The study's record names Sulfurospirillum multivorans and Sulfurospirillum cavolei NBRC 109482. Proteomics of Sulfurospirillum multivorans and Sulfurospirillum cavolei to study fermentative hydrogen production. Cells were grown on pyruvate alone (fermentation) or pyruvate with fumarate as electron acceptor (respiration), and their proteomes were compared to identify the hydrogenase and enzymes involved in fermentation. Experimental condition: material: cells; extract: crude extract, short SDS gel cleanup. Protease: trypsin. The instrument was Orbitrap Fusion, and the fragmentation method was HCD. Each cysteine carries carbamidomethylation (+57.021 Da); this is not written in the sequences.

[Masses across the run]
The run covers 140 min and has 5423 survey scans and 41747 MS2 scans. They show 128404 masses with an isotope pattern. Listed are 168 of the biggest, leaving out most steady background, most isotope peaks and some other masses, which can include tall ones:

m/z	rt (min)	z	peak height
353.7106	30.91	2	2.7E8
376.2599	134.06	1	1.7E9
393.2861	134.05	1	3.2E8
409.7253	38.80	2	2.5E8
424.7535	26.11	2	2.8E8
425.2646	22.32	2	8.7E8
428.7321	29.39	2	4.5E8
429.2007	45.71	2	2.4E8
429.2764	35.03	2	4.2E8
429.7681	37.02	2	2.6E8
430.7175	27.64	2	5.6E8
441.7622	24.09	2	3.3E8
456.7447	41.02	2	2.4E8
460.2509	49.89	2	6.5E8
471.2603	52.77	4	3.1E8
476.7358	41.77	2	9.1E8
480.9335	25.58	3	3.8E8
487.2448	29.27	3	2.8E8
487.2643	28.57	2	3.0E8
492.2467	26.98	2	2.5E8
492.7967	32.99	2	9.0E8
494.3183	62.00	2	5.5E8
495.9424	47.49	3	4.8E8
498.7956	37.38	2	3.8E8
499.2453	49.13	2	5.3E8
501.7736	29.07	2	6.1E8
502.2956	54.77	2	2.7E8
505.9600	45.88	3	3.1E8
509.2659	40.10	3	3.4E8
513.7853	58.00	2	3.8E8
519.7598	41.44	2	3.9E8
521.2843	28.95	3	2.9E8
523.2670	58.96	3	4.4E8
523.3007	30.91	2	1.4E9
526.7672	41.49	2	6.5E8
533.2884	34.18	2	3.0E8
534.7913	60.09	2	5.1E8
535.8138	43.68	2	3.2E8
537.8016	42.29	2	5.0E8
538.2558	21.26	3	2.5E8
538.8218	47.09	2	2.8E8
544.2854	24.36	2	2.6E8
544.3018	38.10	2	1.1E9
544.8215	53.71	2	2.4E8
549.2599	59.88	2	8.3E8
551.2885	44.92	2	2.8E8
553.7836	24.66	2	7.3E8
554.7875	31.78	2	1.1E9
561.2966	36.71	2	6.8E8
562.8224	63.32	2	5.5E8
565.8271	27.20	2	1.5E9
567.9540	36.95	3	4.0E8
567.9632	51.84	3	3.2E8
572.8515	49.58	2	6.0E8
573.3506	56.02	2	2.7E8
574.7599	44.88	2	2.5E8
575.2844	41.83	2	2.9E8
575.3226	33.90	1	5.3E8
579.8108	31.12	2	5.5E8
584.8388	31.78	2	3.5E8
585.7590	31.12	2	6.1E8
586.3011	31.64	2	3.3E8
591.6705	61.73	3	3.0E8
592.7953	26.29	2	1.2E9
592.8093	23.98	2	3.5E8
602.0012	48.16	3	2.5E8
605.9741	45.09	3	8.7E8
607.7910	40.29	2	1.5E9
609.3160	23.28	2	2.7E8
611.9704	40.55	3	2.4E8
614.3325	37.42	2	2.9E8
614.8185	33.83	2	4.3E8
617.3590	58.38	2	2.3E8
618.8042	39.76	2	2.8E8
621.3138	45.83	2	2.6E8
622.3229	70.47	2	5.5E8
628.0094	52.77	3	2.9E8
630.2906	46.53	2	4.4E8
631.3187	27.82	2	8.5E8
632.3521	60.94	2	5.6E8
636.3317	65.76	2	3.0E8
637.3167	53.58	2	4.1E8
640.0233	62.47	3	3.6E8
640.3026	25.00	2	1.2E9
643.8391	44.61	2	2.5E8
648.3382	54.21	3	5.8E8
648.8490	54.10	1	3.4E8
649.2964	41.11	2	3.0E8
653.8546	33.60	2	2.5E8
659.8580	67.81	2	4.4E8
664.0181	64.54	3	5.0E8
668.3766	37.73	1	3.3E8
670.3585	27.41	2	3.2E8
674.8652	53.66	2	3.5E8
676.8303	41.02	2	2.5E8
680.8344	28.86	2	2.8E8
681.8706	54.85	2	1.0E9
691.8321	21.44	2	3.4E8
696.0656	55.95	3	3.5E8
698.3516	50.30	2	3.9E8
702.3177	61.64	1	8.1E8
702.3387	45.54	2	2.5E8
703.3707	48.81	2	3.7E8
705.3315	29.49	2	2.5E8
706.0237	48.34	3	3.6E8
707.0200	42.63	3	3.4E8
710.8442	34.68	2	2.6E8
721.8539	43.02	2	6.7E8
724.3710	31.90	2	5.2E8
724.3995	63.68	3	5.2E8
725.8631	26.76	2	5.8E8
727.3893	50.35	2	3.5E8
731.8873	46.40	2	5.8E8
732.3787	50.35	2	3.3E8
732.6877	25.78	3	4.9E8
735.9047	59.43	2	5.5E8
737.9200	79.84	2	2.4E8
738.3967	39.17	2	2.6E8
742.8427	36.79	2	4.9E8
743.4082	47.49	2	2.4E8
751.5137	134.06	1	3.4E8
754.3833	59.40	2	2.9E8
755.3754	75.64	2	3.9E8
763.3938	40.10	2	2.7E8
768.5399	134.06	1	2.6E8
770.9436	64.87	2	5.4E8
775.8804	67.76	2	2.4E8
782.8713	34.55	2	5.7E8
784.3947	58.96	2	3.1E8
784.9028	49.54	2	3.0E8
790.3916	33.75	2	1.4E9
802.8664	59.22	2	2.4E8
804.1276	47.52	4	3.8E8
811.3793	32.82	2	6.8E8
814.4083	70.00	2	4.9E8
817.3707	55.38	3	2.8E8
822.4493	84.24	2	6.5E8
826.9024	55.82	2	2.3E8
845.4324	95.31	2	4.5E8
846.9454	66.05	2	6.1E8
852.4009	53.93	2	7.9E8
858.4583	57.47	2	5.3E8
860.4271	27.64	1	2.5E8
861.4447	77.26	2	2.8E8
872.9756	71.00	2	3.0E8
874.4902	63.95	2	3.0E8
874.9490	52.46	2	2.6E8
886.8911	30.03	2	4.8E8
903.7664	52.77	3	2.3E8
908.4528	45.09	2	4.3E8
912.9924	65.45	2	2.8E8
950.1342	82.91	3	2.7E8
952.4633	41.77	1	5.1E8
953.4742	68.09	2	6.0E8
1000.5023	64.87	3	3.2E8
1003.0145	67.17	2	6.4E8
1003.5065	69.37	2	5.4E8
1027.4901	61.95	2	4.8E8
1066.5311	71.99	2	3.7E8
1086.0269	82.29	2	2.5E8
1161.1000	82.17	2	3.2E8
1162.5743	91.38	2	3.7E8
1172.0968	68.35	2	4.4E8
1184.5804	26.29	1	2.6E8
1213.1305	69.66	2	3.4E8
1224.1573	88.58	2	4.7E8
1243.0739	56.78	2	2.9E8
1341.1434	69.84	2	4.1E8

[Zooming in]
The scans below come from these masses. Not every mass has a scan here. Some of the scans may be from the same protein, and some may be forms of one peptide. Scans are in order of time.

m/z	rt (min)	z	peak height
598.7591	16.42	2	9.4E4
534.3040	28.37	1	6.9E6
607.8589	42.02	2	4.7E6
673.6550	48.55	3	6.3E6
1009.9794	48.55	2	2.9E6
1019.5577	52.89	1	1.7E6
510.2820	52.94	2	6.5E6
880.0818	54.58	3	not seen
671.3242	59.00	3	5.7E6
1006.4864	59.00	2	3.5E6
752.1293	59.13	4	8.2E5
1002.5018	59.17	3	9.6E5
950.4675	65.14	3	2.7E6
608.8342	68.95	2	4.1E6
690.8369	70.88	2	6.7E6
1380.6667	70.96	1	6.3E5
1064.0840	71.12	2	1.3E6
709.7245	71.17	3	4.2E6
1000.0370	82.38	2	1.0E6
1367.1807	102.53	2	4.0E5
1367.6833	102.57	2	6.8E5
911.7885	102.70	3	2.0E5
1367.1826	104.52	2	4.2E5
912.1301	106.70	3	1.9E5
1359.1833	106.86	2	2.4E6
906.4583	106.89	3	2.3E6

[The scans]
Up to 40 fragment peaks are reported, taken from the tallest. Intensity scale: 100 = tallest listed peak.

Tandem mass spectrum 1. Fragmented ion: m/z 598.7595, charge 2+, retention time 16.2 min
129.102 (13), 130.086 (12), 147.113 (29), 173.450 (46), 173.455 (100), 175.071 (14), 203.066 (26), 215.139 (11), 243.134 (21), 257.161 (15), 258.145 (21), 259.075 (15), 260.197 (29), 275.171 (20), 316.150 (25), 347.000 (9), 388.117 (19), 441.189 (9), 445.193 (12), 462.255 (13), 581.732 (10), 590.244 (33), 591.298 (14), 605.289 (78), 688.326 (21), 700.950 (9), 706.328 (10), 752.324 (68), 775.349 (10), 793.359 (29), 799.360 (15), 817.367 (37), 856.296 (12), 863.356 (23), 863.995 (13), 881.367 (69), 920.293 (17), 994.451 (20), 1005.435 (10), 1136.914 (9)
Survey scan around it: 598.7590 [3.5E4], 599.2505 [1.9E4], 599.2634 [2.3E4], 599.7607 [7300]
Interpreted peaks: y6+ 605.29; y8+ 881.37; y7+ 752.32; y8-CH4SO+ 817.37; precursor-NH3++ 590.24; y1+ 147.11; b2+ 203.07; b3+ 316.15; y8-H2O+ 863.36; IE internal 243.13; y2-NH3+ 258.15; y7-CH4SO+ 688.33; y9+ 994.45; y2+ 275.17; y2-H2O+ 257.16; a2+ 175.07; y1-H2O+ 129.10; b4+ 445.19; y1-NH3+ 130.09; IE-CO internal 215.14; y8++ 441.19
Rank 1: SDIEM[Oxidation]GGTDQK
Confidence in the match: confident, 99%
Source protein: Tyrosine--tRNA ligase (tyrS, A0AA86DZ68)

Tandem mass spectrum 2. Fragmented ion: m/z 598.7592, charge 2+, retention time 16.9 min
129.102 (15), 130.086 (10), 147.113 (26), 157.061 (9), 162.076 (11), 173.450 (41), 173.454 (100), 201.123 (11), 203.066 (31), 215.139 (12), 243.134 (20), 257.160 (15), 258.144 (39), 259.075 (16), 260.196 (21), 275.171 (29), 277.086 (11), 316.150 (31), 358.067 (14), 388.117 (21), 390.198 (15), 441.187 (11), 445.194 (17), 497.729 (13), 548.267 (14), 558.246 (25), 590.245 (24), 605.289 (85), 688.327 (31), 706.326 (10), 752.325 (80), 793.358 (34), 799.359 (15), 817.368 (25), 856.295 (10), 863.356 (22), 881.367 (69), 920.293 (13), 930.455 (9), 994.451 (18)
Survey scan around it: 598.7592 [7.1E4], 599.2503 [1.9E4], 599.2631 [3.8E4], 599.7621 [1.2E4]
The same precursor as scan 1. Shared peaks include scan 1's b4+, y1+, y2+, y6+, y7+, y8+, y8++ and y9+.
Interpreted peaks: y6+ 605.29; y7+ 752.33; y8+ 881.37; y2-NH3+ 258.14; y7-CH4SO+ 688.33; b3+ 316.15; b2+ 203.07; y2+ 275.17; y1+ 147.11; y8-CH4SO+ 817.37; precursor-NH3++ 590.25; y8-H2O+ 863.36; IE internal 243.13; y9+ 994.45; b4+ 445.19; EM[Oxidation]-H2O internal 259.08; y3+ 390.20; y1-H2O+ 129.10; y2-H2O+ 257.16; y5+ 548.27; y9++ 497.73; IE-CO internal 215.14; y8++ 441.19; EM[Oxidation] internal 277.09; y1-NH3+ 130.09; y9-CH4SO+ 930.46
Rank 1: SDIEM[Oxidation]GGTDQK
Confidence in the match: confident, 99%
Source protein: Tyrosine--tRNA ligase (tyrS, A0AA86DZ68)

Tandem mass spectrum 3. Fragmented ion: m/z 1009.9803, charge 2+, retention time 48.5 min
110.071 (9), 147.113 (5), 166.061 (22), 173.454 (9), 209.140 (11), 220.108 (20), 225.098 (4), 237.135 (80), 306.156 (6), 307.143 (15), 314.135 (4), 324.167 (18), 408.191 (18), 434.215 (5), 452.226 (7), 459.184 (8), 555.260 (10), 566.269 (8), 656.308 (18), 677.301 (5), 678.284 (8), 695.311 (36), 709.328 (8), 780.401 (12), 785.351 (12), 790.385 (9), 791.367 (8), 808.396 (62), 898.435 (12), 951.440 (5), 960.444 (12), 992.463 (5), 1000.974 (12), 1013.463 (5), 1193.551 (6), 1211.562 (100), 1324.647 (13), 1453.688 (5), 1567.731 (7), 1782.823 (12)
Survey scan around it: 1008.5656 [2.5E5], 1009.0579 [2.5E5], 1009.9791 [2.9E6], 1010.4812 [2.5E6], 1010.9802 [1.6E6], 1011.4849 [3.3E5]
Interpreted peaks: y10+ 1211.56; b2+ 237.14; b7+ 808.40; b6+ 695.31; y3+ 408.19; b3+ 324.17; y5+ 656.31; y2+ 307.14; y11+ 1324.65; precursor-H2O++ 1000.97; y15+ 1782.82; y6+ 785.35; y16++ 960.44; a7+ 780.40; y7+ 898.44; a2+ 209.14; y4+ 555.26; imm H 110.07; b7-H2O+ 790.39; b6-NH3+ 678.28; SQNE internal 459.18; b7-NH3+ 791.37; b5+ 566.27; b4+ 452.23; y13+ 1567.73; y10-H2O+ 1193.55; b3-H2O+ 306.16; y12+ 1453.69; y8+ 1013.46; b6-H2O+ 677.30; b4-H2O+ 434.22; y1+ 147.11; y16-H2O++ 951.44; HS internal 225.10; PTD internal 314.14
Rank 1: VHSQNEIPTDIETFTCK
Confidence in the match: confident, 99%
Source protein: Tyrosine--tRNA ligase (tyrS, A0AA86DZ68)

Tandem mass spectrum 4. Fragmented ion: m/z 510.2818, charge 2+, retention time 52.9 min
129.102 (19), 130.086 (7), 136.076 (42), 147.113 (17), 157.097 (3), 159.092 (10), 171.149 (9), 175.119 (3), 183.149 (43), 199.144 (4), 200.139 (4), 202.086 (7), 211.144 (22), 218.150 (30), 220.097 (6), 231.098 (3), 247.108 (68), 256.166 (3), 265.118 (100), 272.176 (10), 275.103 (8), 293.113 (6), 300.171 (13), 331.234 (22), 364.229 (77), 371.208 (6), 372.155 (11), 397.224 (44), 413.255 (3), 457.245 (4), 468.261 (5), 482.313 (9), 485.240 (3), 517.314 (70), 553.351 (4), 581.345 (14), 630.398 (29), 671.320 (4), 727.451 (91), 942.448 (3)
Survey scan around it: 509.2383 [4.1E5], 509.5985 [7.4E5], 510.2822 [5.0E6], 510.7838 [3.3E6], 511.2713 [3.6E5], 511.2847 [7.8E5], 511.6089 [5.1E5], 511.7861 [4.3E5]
Interpreted peaks: a2+ 265.12; y6+ 727.45; y6++ 364.23; y4+ 517.31; PIW internal 397.22; PI-CO internal 183.15; imm Y 136.08; y2+ 218.15; y5+ 630.40; y3+ 331.23; PI internal 211.14; y1-H2O+ 129.10; y1+ 147.11; PIWIA internal 581.35; IW internal 300.17; b3-H2O+ 372.16; IW-CO internal 272.18; imm W 159.09; b2-H2O+ 275.10; y1-NH3+ 130.09; b2+ 293.11; WIA internal 371.21; y2-H2O+ 200.14; b5-H2O+ 671.32; b4-H2O+ 485.24; IWI internal 413.26
Rank 1: EYPIWIAK
Confidence in the match: confident, 99%
Source protein: Tyrosine--tRNA ligase (tyrS, A0AA86DZ68)

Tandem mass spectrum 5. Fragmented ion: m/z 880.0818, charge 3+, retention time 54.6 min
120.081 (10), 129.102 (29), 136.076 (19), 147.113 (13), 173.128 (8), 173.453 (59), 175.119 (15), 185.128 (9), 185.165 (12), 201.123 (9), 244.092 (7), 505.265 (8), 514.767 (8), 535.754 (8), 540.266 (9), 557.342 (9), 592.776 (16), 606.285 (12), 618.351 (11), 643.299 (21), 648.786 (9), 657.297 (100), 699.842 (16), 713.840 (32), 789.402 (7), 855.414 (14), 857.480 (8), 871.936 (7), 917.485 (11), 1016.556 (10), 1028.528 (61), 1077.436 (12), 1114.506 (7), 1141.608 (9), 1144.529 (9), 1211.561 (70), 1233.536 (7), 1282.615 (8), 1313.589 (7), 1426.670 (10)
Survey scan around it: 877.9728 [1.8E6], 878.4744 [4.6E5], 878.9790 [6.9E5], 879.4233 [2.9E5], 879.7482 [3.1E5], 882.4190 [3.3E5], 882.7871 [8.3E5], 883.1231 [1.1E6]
Interpreted peaks: b11++ 657.30; y10+ 1211.56; b12++ 713.84; y1-H2O+ 129.10; b10++ 592.78; b7+ 855.41; y1+ 147.11; y10++ 606.29; b12+ 1426.67; imm F 120.08; b11-NH3++ 648.79; b9++ 535.75; y9+ 1114.51; b11+ 1313.59; NE internal 244.09
Rank 1: AEFDRVHSQNEIPTDIETFTCK with an M+1 precursor
Confidence in the match: fairly confident, 90%
Source protein: Tyrosine--tRNA ligase (tyrS, A0AA86DZ68)

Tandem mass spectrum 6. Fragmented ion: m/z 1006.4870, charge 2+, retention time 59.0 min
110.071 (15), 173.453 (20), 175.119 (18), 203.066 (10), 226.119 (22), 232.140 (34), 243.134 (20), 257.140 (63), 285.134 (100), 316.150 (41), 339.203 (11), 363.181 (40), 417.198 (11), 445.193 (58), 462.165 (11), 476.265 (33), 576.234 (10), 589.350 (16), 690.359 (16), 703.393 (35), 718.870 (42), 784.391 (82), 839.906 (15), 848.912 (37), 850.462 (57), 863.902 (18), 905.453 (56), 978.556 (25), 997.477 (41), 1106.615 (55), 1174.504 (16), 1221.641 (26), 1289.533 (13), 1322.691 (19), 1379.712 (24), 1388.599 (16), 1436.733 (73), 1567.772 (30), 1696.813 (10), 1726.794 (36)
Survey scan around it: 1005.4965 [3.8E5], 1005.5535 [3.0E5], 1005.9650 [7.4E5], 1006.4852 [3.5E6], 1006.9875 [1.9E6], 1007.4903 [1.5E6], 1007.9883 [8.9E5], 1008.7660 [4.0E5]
Relative to scan 1, this peptide measures about 815.45 Da heavier. Recurring here: scan 1's b2+, b3+ and b4+. Moved by the same mass, divided by the ion's charge: scan 1's y7+ to 1567.77 (y14+ here), y8+ to 1696.81 (y15+ here), y8++ to 848.91 (y15++ here).
Interpreted peaks: y14++ 784.39; y13+ 1436.73; b4+ 445.19; y7+ 850.46; y16++ 905.45; y9+ 1106.62; y13++ 718.87; b3+ 316.15; precursor-H2O++ 997.48; y3+ 363.18; y15++ 848.91; y6+ 703.39; y2+ 232.14; y4+ 476.27; y14+ 1567.77; y10+ 1221.64; y8+ 978.56; y12+ 1379.71; IE internal 243.13; y11+ 1322.69; y1+ 175.12; y12++ 690.36; y5+ 589.35; y15-H2O++ 839.91; a4+ 417.20; b2+ 203.07; y15+ 1696.81; b5+ 576.23
Rank 1: SDIEMGGTDQKFNLLMGR
Confidence in the match: confident, 99%
Source protein: Tyrosine--tRNA ligase (tyrS, A0AA86DZ68)

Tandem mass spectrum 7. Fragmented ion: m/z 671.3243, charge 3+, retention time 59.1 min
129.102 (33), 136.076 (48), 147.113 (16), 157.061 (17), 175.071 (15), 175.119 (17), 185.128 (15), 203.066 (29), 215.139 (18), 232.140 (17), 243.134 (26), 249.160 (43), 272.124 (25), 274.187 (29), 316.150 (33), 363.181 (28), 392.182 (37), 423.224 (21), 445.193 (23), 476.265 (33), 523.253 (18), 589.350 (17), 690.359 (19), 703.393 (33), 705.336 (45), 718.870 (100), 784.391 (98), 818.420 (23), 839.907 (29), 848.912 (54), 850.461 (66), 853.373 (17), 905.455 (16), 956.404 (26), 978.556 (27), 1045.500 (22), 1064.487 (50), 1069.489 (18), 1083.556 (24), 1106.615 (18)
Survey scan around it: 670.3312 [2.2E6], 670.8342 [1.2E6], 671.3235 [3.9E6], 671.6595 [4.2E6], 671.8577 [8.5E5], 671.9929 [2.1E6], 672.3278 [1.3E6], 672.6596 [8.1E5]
The same neutral mass as scan 6, in a different charge state and at about the same time. The peaks in common include scan 6's y7+, y8+, y9+, y12++, y13++, y14++, y15++ and y16++.
Interpreted peaks: y13++ 718.87; y14++ 784.39; y7+ 850.46; y15++ 848.91; y6+ 703.39; y4+ 476.27; b3+ 316.15; b2+ 203.07; y15-H2O++ 839.91; y3+ 363.18; y8+ 978.56; IE internal 243.13; b4+ 445.19; y12++ 690.36; y9+ 1106.62; IE-CO internal 215.14; y2+ 232.14; y1+ 175.12; y5+ 589.35; y16++ 905.46; a2+ 175.07
Rank 1: SDIEMGGTDQKFNLLMGR
Confidence in the match: confident, 99%
Source protein: Tyrosine--tRNA ligase (tyrS, A0AA86DZ68)

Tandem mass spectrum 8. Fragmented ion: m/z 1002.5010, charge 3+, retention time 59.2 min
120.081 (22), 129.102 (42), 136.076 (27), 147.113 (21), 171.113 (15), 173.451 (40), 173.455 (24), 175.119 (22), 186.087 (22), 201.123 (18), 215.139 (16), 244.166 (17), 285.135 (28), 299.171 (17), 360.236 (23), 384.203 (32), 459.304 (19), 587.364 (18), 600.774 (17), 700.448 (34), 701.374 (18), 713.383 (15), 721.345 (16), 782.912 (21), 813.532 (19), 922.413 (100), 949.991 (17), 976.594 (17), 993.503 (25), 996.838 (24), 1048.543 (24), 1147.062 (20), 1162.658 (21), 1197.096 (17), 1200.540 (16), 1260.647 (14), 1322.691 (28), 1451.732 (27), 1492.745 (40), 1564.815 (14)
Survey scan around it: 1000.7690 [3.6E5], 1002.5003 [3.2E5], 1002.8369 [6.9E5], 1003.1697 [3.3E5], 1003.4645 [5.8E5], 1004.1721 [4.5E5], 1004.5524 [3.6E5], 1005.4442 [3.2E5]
Interpreted peaks: y6+ 700.45; y11+ 1322.69; y12+ 1451.73; imm Y 136.08; y3+ 360.24; y1+ 175.12; y10+ 1162.66; y13++ 782.91; y19++ 1147.06; y7+ 813.53; y4+ 459.30; y5+ 587.36; a2+ 201.12; b10++ 600.77; y8+ 976.59; b10+ 1200.54; b12++ 721.35; b6+ 713.38; y13+ 1564.82; y21++ 1260.65
Rank 1: LDQEKVDDEQLQLECGEYILQVGKR
Confidence in the match: confident, 99%
Source protein: Tyrosine--tRNA ligase (tyrS, A0AA86DZ68)

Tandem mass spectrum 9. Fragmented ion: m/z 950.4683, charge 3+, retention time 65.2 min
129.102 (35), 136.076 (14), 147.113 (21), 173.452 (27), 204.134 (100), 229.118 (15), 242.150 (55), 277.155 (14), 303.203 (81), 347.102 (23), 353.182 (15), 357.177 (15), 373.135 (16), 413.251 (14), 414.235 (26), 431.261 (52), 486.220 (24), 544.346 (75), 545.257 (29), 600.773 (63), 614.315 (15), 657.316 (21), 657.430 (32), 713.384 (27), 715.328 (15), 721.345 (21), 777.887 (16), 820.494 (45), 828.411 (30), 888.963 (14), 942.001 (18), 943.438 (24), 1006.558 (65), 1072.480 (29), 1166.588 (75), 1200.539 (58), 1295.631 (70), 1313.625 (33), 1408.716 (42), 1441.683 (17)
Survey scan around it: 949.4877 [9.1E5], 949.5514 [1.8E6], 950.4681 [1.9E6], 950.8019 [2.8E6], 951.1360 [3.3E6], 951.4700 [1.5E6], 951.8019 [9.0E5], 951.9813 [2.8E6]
Relative to scan 8, the neutral mass is about 156.10 Da lighter. The peaks in common include that scan's b6+, b10+, b10++ and b12++. Shifted by that mass: scan 8's y3+ to 204.13 (y2+ here), y4+ to 303.20 (y3+ here), y5+ to 431.26 (y4+ here), y6+ to 544.35 (y5+ here), y7+ to 657.43 (y6+ here).
Interpreted peaks: y2+ 204.13; y3+ 303.20; y5+ 544.35; y10+ 1166.59; y11+ 1295.63; y9+ 1006.56; b10++ 600.77; b10+ 1200.54; QL internal 242.15; y4+ 431.26; y7+ 820.49; y12+ 1408.72; y1-H2O+ 129.10; b11+ 1313.63; y6+ 657.43; b7+ 828.41; b9+ 1072.48; b6+ 713.38; y4-NH3+ 414.24; b8+ 943.44; b4+ 486.22; ECG internal 347.10; y1+ 147.11; b11++ 657.32; b12++ 721.35; b12+ 1441.68; b13++ 777.89; DQE internal 373.14; b3+ 357.18; b2+ 229.12; b5+ 614.32; YI internal 277.16; imm Y 136.08; y4-H2O+ 413.25
Rank 1: LDQEKVDDEQLQLECGEYILQVGK
Confidence in the match: confident, 99%
Source protein: Tyrosine--tRNA ligase (tyrS, A0AA86DZ68)

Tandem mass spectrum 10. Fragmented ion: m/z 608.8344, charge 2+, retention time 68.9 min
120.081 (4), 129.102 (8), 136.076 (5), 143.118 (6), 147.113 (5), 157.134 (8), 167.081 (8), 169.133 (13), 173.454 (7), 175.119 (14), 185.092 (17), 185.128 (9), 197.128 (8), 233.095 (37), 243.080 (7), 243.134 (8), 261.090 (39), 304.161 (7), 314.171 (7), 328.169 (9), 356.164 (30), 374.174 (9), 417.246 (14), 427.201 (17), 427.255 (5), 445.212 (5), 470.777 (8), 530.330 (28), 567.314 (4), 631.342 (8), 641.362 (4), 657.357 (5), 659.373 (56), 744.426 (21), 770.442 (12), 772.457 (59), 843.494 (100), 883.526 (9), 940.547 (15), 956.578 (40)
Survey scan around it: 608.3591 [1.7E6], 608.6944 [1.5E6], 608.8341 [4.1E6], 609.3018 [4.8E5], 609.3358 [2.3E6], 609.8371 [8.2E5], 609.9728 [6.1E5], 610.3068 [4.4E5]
Interpreted peaks: y7+ 843.49; y6+ 772.46; y5+ 659.37; y8+ 956.58; b2+ 261.09; a2+ 233.10; b3-H2O+ 356.16; y4+ 530.33; b4-H2O+ 427.20; y3+ 417.25; y1+ 175.12; IA internal 185.13; b3+ 374.17; IA-CO internal 157.13; LE internal 243.13; y2+ 304.16; b2-H2O+ 243.08; ALE internal 314.17; b4+ 445.21; IALE internal 427.26; y5-H2O+ 641.36
Rank 1: EMIALEIIER
Confidence in the match: confident, 99%
Source protein: Tyrosine--tRNA ligase (tyrS, A0AA86DZ68)

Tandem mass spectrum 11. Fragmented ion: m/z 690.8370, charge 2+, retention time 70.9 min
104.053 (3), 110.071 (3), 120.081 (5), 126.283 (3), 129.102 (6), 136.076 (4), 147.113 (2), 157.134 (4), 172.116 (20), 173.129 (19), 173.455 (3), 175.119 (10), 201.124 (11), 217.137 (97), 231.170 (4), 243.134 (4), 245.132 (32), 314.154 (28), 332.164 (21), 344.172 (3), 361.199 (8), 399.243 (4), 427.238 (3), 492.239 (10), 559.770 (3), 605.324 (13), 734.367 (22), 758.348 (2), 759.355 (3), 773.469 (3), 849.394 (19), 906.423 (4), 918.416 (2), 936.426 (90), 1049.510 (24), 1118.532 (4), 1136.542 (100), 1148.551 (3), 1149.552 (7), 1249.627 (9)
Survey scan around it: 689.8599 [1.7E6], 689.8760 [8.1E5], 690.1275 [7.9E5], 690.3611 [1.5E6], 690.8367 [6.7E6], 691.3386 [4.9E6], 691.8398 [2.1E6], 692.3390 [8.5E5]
Interpreted peaks: y9+ 1136.54; a2+ 217.14; y7+ 936.43; b2+ 245.13; b3-H2O+ 314.15; y8+ 1049.51; y5+ 734.37; b3+ 332.16; y6+ 849.39; LS-CO internal 173.13; y4+ 605.32; LS internal 201.12; y1+ 175.12; y3+ 492.24; y10+ 1249.63; y2+ 361.20; y9-H2O+ 1118.53; EL internal 243.13; b4-H2O+ 427.24; imm M 104.05; y9-H2O++ 559.77; y2-NH3+ 344.17; y7-H2O+ 918.42
Rank 1: MLSISDELMWR
Confidence in the match: confident, 99%
Source protein: Tyrosine--tRNA ligase (tyrS, A0AA86DZ68)

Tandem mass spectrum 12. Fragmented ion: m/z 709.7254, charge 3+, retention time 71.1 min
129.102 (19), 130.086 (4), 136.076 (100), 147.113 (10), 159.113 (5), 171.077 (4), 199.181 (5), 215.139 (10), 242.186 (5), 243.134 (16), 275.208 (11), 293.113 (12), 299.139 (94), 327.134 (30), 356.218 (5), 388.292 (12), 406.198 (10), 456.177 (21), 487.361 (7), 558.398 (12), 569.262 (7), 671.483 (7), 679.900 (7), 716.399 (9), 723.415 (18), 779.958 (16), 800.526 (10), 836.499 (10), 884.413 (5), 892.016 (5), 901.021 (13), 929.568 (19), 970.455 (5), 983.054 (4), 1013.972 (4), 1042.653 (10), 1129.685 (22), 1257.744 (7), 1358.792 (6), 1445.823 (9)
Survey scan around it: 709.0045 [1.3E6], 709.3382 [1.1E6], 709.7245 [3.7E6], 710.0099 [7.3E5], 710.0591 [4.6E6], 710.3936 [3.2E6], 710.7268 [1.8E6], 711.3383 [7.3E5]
Interpreted peaks: imm Y 136.08; a2+ 299.14; b2+ 327.13; y10+ 1129.69; b3+ 456.18; y8+ 929.57; y1-H2O+ 129.10; y13++ 723.42; y14++ 779.96; EL internal 243.13; y16++ 901.02; YE internal 293.11; y3+ 388.29; y5+ 558.40; y2+ 275.21; y15++ 836.50; y7+ 800.53; YEL internal 406.20; EL-CO internal 215.14; y1+ 147.11; y9+ 1042.65; y13+ 1445.82; y4+ 487.36; y11+ 1257.74; y6+ 671.48; b4+ 569.26; y12++ 679.90; y12+ 1358.79; LK internal 242.19; ELL internal 356.22; y16-H2O++ 892.02; y1-NH3+ 130.09
Rank 1: YYELLSTQSLEEIAVLKK
Confidence in the match: confident, 99%
Source protein: Tyrosine--tRNA ligase (tyrS, A0AA86DZ68)

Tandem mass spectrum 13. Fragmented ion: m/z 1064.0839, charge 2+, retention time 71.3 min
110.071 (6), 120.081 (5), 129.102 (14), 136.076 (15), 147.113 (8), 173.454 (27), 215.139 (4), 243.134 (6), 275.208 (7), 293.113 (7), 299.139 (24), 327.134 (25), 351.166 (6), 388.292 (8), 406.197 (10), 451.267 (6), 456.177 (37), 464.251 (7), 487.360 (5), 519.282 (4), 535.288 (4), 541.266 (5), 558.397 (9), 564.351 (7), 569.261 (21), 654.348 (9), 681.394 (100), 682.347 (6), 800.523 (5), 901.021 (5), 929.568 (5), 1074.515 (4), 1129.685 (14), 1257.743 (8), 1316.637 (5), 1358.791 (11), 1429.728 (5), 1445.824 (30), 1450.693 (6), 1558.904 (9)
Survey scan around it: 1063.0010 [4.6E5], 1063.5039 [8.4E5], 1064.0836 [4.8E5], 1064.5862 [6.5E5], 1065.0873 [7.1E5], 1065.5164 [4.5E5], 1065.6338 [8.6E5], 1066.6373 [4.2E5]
The same neutral mass as scan 12, at another charge and at about the same time. Shared peaks include that scan's y5+, y7+, y8+, y10+, y11+, y12+, y13+ and y16++.
Interpreted peaks: b3+ 456.18; y13+ 1445.82; b2+ 327.13; a2+ 299.14; b4+ 569.26; imm Y 136.08; y1-H2O+ 129.10; y10+ 1129.69; y12+ 1358.79; YEL internal 406.20; y5+ 558.40; y14+ 1558.90; a5+ 654.35; y3+ 388.29; y1+ 147.11; y11+ 1257.74; y2+ 275.21; YE internal 293.11; EL internal 243.13; b5+ 682.35; a4+ 541.27; y16++ 901.02; y8+ 929.57; y4+ 487.36; y7+ 800.52; YELL internal 519.28; EL-CO internal 215.14
Rank 1: YYELLSTQSLEEIAVLKK
Confidence in the match: confident, 99%
Source protein: Tyrosine--tRNA ligase (tyrS, A0AA86DZ68)

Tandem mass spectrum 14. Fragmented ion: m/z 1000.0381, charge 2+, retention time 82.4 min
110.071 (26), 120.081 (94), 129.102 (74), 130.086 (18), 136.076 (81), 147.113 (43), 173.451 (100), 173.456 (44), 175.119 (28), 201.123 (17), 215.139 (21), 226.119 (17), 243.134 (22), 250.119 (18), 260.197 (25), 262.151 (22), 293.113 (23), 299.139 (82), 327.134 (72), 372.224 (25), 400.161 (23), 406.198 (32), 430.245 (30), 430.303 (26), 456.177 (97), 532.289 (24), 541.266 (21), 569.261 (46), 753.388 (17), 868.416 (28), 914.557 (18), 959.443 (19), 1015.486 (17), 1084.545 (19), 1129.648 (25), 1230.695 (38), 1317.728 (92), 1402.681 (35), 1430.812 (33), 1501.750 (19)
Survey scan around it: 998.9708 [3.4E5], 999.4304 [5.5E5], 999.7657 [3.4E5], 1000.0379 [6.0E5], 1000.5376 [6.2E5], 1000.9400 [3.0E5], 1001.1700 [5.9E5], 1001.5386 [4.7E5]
Compared with scan 13, this peptide measures about 128.09 Da lighter. Shared peaks include that scan's b2+, b3+, b4+ and y1+. Shifted by that mass: scan 13's y3+ to 260.20 (y2+ here), y5+ to 430.30 (y4+ here), y11+ to 1129.65 (y10+ here), y12+ to 1230.70 (y11+ here), y13+ to 1317.73 (y12+ here).
Interpreted peaks: b3+ 456.18; y12+ 1317.73; a2+ 299.14; imm Y 136.08; y1-H2O+ 129.10; b2+ 327.13; b4+ 569.26; y1+ 147.11; y11+ 1230.70; y13+ 1430.81; YEL internal 406.20; y4+ 430.30; y10+ 1129.65; y2+ 260.20; YE internal 293.11; EL internal 243.13; EL-CO internal 215.14; a4+ 541.27; y1-NH3+ 130.09; y8+ 914.56; LS internal 201.12
Rank 1: YYELLSTQSLEEIAVLK
Confidence in the match: confident, 99%
Source protein: Tyrosine--tRNA ligase (tyrS, A0AA86DZ68)
Further peaks fit a co-eluting peptide: DFHLNMMDNEDFIENNFDTNYLSR (3+), giving y1+ 175.12; y2+ 262.15; b3+ 400.16; y6+ 753.39; y7+ 868.42; y8+ 1015.49

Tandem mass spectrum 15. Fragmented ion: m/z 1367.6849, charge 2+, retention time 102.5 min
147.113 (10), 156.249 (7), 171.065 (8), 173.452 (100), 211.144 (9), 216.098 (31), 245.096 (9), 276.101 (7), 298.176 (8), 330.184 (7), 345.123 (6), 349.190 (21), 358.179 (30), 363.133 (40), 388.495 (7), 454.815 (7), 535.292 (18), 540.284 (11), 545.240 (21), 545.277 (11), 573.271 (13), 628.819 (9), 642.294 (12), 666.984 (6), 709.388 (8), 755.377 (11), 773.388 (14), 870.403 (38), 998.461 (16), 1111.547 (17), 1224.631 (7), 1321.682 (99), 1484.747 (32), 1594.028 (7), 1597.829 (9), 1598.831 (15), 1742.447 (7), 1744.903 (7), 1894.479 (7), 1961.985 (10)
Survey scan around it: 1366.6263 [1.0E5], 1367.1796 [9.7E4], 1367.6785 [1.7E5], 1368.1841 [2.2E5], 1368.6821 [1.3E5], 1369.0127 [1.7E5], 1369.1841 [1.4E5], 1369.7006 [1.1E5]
Interpreted peaks: y12+ 1321.68; b3+ 363.13; y8+ 870.40; y13+ 1484.75; b2+ 216.10; M[Oxidation]PI internal 358.18; y3+ 349.19; y5+ 535.29; y10+ 1111.55; y9+ 998.46; y14+ isotope 1598.83; b7+ 773.39; b5+ 573.27; b6-H2O+ 642.29; b7-H2O+ 755.38; a5+ 545.28; y1+ 147.11; M[Oxidation]P internal 245.10; y14+ 1597.83; PI internal 211.14; b7-CH4SO+ 709.39; PIS internal 298.18; y11+ 1224.63; y15+ 1744.90; QM[Oxidation] internal 276.10; b3-H2O+ 345.12
Rank 1: SQM[Oxidation]PISISEFLYPLLQGYDSVAMK with an M+1 precursor
Confidence in the match: confident, 99%
Source protein: Tyrosine--tRNA ligase (tyrS, A0AA86DZ68)

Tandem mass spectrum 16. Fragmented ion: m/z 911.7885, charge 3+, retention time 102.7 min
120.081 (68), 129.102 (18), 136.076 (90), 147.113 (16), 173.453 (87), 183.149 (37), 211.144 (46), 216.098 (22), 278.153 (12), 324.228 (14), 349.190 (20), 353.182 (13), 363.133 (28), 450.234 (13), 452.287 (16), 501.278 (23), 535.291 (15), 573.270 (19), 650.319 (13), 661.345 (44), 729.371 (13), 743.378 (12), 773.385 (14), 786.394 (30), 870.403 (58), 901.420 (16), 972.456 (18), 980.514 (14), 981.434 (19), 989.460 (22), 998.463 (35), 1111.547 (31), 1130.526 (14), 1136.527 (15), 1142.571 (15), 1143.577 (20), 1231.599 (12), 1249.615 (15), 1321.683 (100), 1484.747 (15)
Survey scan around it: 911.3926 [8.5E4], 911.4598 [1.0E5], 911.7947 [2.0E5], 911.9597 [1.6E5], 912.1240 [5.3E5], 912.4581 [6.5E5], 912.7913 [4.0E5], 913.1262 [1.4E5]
Interpreted peaks: y12+ 1321.68; imm Y 136.08; imm F 120.08; y8+ 870.40; PI internal 211.14; y12++ 661.35; PI-CO internal 183.15; y9+ 998.46; y10+ 1111.55; b3+ 363.13; b9+ 989.46; b2+ 216.10; y3+ 349.19; y9-NH3+ 981.43; b5+ 573.27; y1-H2O+ 129.10; PLLQ internal 452.29; y1+ 147.11; b10+ 1136.53; y5+ 535.29; b11+ 1249.62; y13+ 1484.75; PLL internal 324.23; b7+ 773.39; y6+ 650.32; y2+ 278.15; b11-H2O+ 1231.60
Rank 1: SQM[Oxidation]PISISEFLYPLLQGYDSVAMK
Confidence in the match: confident, 99%
Source protein: Tyrosine--tRNA ligase (tyrS, A0AA86DZ68)

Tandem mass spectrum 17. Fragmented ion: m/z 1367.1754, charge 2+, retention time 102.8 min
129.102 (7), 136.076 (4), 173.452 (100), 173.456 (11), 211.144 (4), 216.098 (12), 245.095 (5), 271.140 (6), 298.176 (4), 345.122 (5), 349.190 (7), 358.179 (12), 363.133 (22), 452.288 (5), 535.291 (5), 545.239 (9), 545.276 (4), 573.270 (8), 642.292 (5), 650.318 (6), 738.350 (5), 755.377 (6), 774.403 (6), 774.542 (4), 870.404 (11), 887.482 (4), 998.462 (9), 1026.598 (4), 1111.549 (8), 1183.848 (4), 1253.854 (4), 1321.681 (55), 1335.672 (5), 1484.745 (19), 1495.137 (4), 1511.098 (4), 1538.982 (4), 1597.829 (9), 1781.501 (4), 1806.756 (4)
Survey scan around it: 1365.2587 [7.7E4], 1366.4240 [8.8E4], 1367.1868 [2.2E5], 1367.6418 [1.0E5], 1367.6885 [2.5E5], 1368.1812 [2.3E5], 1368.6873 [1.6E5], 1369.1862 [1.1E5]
Same neutral mass as scan 16, at another charge and at about the same time. Recurring here: scan 16's y3+, y5+, y6+, y8+, y9+, y10+, y12+ and y13+.
Interpreted peaks: y12+ 1321.68; b3+ 363.13; y13+ 1484.75; b2+ 216.10; M[Oxidation]PI internal 358.18; y8+ 870.40; y14+ 1597.83; y9+ 998.46; y10+ 1111.55; b5+ 573.27; y3+ 349.19; y1-H2O+ 129.10; b7-H2O+ 755.38; y6+ 650.32; y5+ 535.29; b6-H2O+ 642.29; PLLQ internal 452.29; M[Oxidation]P internal 245.10; b3-H2O+ 345.12; imm Y 136.08; PIS internal 298.18; a5+ 545.28; PI internal 211.14
Rank 1: SQM[Oxidation]PISISEFLYPLLQGYDSVAMK
Confidence in the match: confident, 99%
Source protein: Tyrosine--tRNA ligase (tyrS, A0AA86DZ68)

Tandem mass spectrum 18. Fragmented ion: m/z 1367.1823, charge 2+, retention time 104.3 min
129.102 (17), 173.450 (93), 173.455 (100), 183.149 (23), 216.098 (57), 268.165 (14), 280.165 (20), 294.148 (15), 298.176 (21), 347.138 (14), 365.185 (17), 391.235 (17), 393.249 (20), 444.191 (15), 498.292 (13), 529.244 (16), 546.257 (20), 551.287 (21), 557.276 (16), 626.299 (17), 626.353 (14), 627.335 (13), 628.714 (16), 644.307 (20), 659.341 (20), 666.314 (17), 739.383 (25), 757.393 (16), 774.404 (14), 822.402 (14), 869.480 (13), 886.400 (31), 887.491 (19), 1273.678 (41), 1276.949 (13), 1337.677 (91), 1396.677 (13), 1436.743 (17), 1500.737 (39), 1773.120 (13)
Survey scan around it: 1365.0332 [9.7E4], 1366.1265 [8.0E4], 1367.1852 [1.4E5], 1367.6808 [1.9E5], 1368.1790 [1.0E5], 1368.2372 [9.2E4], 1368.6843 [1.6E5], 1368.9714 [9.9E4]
Interpreted peaks: y12+ 1337.68; b2+ 216.10; y12-CH4SO+ 1273.68; y13+ 1500.74; y8+ 886.40; b7-H2O+ 739.38; y5+ 551.29; PIS internal 298.18; b6+ 644.31; PIS-H2O internal 280.17; b6-H2O+ 626.30; y6+ 666.31; y1-H2O+ 129.10; y13-CH4SO+ 1436.74; y3+ 365.19; b5+ 557.28; b7+ 757.39; b4+ 444.19; y2+ 294.15; b3+ 347.14; y8-CH4SO+ 822.40; PISISE internal 627.34; PISIS internal 498.29; b12+ 1396.68
Rank 1: SQMPISISEFLYPLLQGYDSVAM[Oxidation]K
Confidence in the match: confident, 99%
Source protein: Tyrosine--tRNA ligase (tyrS, A0AA86DZ68)

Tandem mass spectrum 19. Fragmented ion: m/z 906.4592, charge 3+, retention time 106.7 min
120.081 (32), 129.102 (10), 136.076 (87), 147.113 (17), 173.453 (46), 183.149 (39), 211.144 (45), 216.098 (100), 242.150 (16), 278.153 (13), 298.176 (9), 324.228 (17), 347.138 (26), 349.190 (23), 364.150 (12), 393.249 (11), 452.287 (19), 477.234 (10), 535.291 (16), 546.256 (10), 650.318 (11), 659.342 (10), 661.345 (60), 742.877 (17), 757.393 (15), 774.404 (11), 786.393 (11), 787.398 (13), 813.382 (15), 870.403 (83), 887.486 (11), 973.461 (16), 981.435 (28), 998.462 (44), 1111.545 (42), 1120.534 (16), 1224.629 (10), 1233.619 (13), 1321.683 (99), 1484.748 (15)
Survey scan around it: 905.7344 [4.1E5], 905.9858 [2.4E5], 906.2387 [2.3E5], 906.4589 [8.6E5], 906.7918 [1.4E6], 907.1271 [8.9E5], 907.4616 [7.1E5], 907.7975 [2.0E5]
Compared with scan 17, the neutral mass is about 15.98 Da lighter. Recurring here: scan 17's y3+, y5+, y6+, y8+, y9+, y10+, y12+ and y13+.
Interpreted peaks: b2+ 216.10; y12+ 1321.68; imm Y 136.08; y8+ 870.40; y12++ 661.35; PI internal 211.14; y9+ 998.46; y10+ 1111.55; PI-CO internal 183.15; imm F 120.08; y9-NH3+ 981.44; b3+ 347.14; y3+ 349.19; PLLQ internal 452.29; y13++ 742.88; PLL internal 324.23; y1+ 147.11; b9+ 973.46; y5+ 535.29; b10+ 1120.53; LQ internal 242.15; y7+ 813.38; y13+ 1484.75; b7+ 757.39; b11+ 1233.62; y2+ 278.15; SEF internal 364.15; y6+ 650.32; y11+ 1224.63; y1-H2O+ 129.10; ISEF internal 477.23; PIS internal 298.18
Rank 1: SQMPISISEFLYPLLQGYDSVAMK
Confidence in the match: confident, 99%
Source protein: Tyrosine--tRNA ligase (tyrS, A0AA86DZ68)

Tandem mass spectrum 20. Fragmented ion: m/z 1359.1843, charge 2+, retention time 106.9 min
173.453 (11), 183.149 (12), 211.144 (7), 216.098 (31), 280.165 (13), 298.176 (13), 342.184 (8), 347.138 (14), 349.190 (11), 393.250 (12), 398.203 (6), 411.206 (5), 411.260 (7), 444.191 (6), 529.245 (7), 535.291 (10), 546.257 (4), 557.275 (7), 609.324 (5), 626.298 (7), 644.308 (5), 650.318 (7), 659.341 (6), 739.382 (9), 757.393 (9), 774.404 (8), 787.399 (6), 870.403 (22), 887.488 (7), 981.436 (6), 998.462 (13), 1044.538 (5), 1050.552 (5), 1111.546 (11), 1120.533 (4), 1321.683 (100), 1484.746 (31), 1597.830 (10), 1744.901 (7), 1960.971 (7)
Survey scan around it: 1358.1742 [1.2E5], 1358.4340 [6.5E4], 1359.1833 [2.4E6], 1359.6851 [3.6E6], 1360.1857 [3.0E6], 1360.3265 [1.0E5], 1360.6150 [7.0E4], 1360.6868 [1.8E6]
The same neutral mass as scan 19, in a different charge state and at about the same time. Recurring here: scan 19's y3+, y5+, y6+, y8+, y9+, y10+, y12+ and y13+.
Interpreted peaks: y12+ 1321.68; y13+ 1484.75; b2+ 216.10; y8+ 870.40; b3+ 347.14; PIS-H2O internal 280.17; y9+ 998.46; PIS internal 298.18; PI-CO internal 183.15; y10+ 1111.55; y3+ 349.19; y14+ 1597.83; y5+ 535.29; b7+ 757.39; b7-H2O+ 739.38; MPI internal 342.18; PISI internal 411.26; y15+ 1744.90; b6-H2O+ 626.30; PI internal 211.14; y17+ 1960.97; y6+ 650.32; b5+ 557.28; b4+ 444.19; y9-NH3+ 981.44; b6+ 644.31; b10+ 1120.53
Rank 1: SQMPISISEFLYPLLQGYDSVAMK
Confidence in the match: confident, 99%
Source protein: Tyrosine--tRNA ligase (tyrS, A0AA86DZ68)

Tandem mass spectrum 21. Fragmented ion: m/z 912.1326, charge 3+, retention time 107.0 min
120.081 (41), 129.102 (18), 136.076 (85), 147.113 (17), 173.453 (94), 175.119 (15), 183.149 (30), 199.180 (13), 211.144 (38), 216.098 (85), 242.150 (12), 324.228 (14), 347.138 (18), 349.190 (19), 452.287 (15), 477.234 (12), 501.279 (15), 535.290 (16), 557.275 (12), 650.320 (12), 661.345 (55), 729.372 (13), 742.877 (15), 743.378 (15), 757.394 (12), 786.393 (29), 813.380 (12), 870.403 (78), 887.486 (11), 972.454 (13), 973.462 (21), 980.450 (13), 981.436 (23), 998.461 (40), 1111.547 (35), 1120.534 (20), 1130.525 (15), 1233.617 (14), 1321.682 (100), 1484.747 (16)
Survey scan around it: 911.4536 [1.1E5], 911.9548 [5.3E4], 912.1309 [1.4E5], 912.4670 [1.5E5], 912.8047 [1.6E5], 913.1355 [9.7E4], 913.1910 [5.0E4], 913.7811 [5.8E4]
Interpreted peaks: y12+ 1321.68; b2+ 216.10; imm Y 136.08; y8+ 870.40; y12++ 661.35; imm F 120.08; y9+ 998.46; PL internal 211.14; y10+ 1111.55; PL-CO internal 183.15; y9-NH3+ 981.44; y3+ 349.19; y1-H2O+ 129.10; b3+ 347.14; y1+ 147.11; y5+ 535.29; y13+ 1484.75; y13++ isotope 743.38; PLLQ internal 452.29; y13++ 742.88; PLL internal 324.23; y9-H2O+ 980.45; LQ internal 242.15; y6+ 650.32; y7+ 813.38; ISEF internal 477.23
Rank 1: SQMP[Oxidation]ISISEFLYPLLQGYDSVAMK with an M+1 precursor
Confidence in the match: tentative, 55%
Other possibilities: SQMPISISEFLYP[Oxidation]LLQGYDSVAMK with an M+1 precursor [doubtful, 15%]; SQM[Oxidation]PISISEFLYPLLQGYDSVAMK with an M+1 precursor [doubtful, 15%]
The fragments leave the site open.
Source protein: Tyrosine--tRNA ligase (tyrS, A0AA86DZ68)

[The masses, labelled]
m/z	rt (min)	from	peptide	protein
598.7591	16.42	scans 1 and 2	SDIEM[Oxidation]GGTDQK	tyrS
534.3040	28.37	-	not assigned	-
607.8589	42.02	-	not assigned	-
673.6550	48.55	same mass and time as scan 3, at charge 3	VHSQNEIPTDIETFTCK	tyrS
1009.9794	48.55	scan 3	VHSQNEIPTDIETFTCK	tyrS
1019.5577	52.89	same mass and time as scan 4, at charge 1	EYPIWIAK	tyrS
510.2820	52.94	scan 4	EYPIWIAK	tyrS
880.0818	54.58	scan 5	AEFDRVHSQNEIPTDIETFTCK with an M+1 precursor	tyrS
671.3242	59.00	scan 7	SDIEMGGTDQKFNLLMGR	tyrS
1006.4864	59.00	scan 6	SDIEMGGTDQKFNLLMGR	tyrS
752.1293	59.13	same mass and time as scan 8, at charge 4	LDQEKVDDEQLQLECGEYILQVGKR	tyrS
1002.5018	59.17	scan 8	LDQEKVDDEQLQLECGEYILQVGKR	tyrS
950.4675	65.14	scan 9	LDQEKVDDEQLQLECGEYILQVGK	tyrS
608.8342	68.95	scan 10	EMIALEIIER	tyrS
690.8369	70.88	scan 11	MLSISDELMWR	tyrS
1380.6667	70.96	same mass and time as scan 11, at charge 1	MLSISDELMWR	tyrS
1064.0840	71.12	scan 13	YYELLSTQSLEEIAVLKK	tyrS
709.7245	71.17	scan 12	YYELLSTQSLEEIAVLKK	tyrS
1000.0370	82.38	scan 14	YYELLSTQSLEEIAVLK	tyrS
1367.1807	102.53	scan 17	SQM[Oxidation]PISISEFLYPLLQGYDSVAMK	tyrS
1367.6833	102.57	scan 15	SQM[Oxidation]PISISEFLYPLLQGYDSVAMK with an M+1 precursor	tyrS
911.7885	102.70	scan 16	SQM[Oxidation]PISISEFLYPLLQGYDSVAMK	tyrS
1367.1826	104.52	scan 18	SQMPISISEFLYPLLQGYDSVAM[Oxidation]K	tyrS
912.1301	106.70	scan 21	SQMP[Oxidation]ISISEFLYPLLQGYDSVAMK with an M+1 precursor (site uncertain)	tyrS
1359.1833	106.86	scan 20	SQMPISISEFLYPLLQGYDSVAMK	tyrS
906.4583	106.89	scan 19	SQMPISISEFLYPLLQGYDSVAMK	tyrS

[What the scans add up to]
- Scans 1, 2, 3, 4, 5, 6, 7, 8, 9, 10, 11, 12, 13, 14, 15, 16, 17, 18, 19, 20 and 21: 12 peptides of Tyrosine--tRNA ligase (tyrS, A0AA86DZ68). These scans cover residues 163-204, 254-282, 296-305, 317-346 and 371-395 of its 403 residues.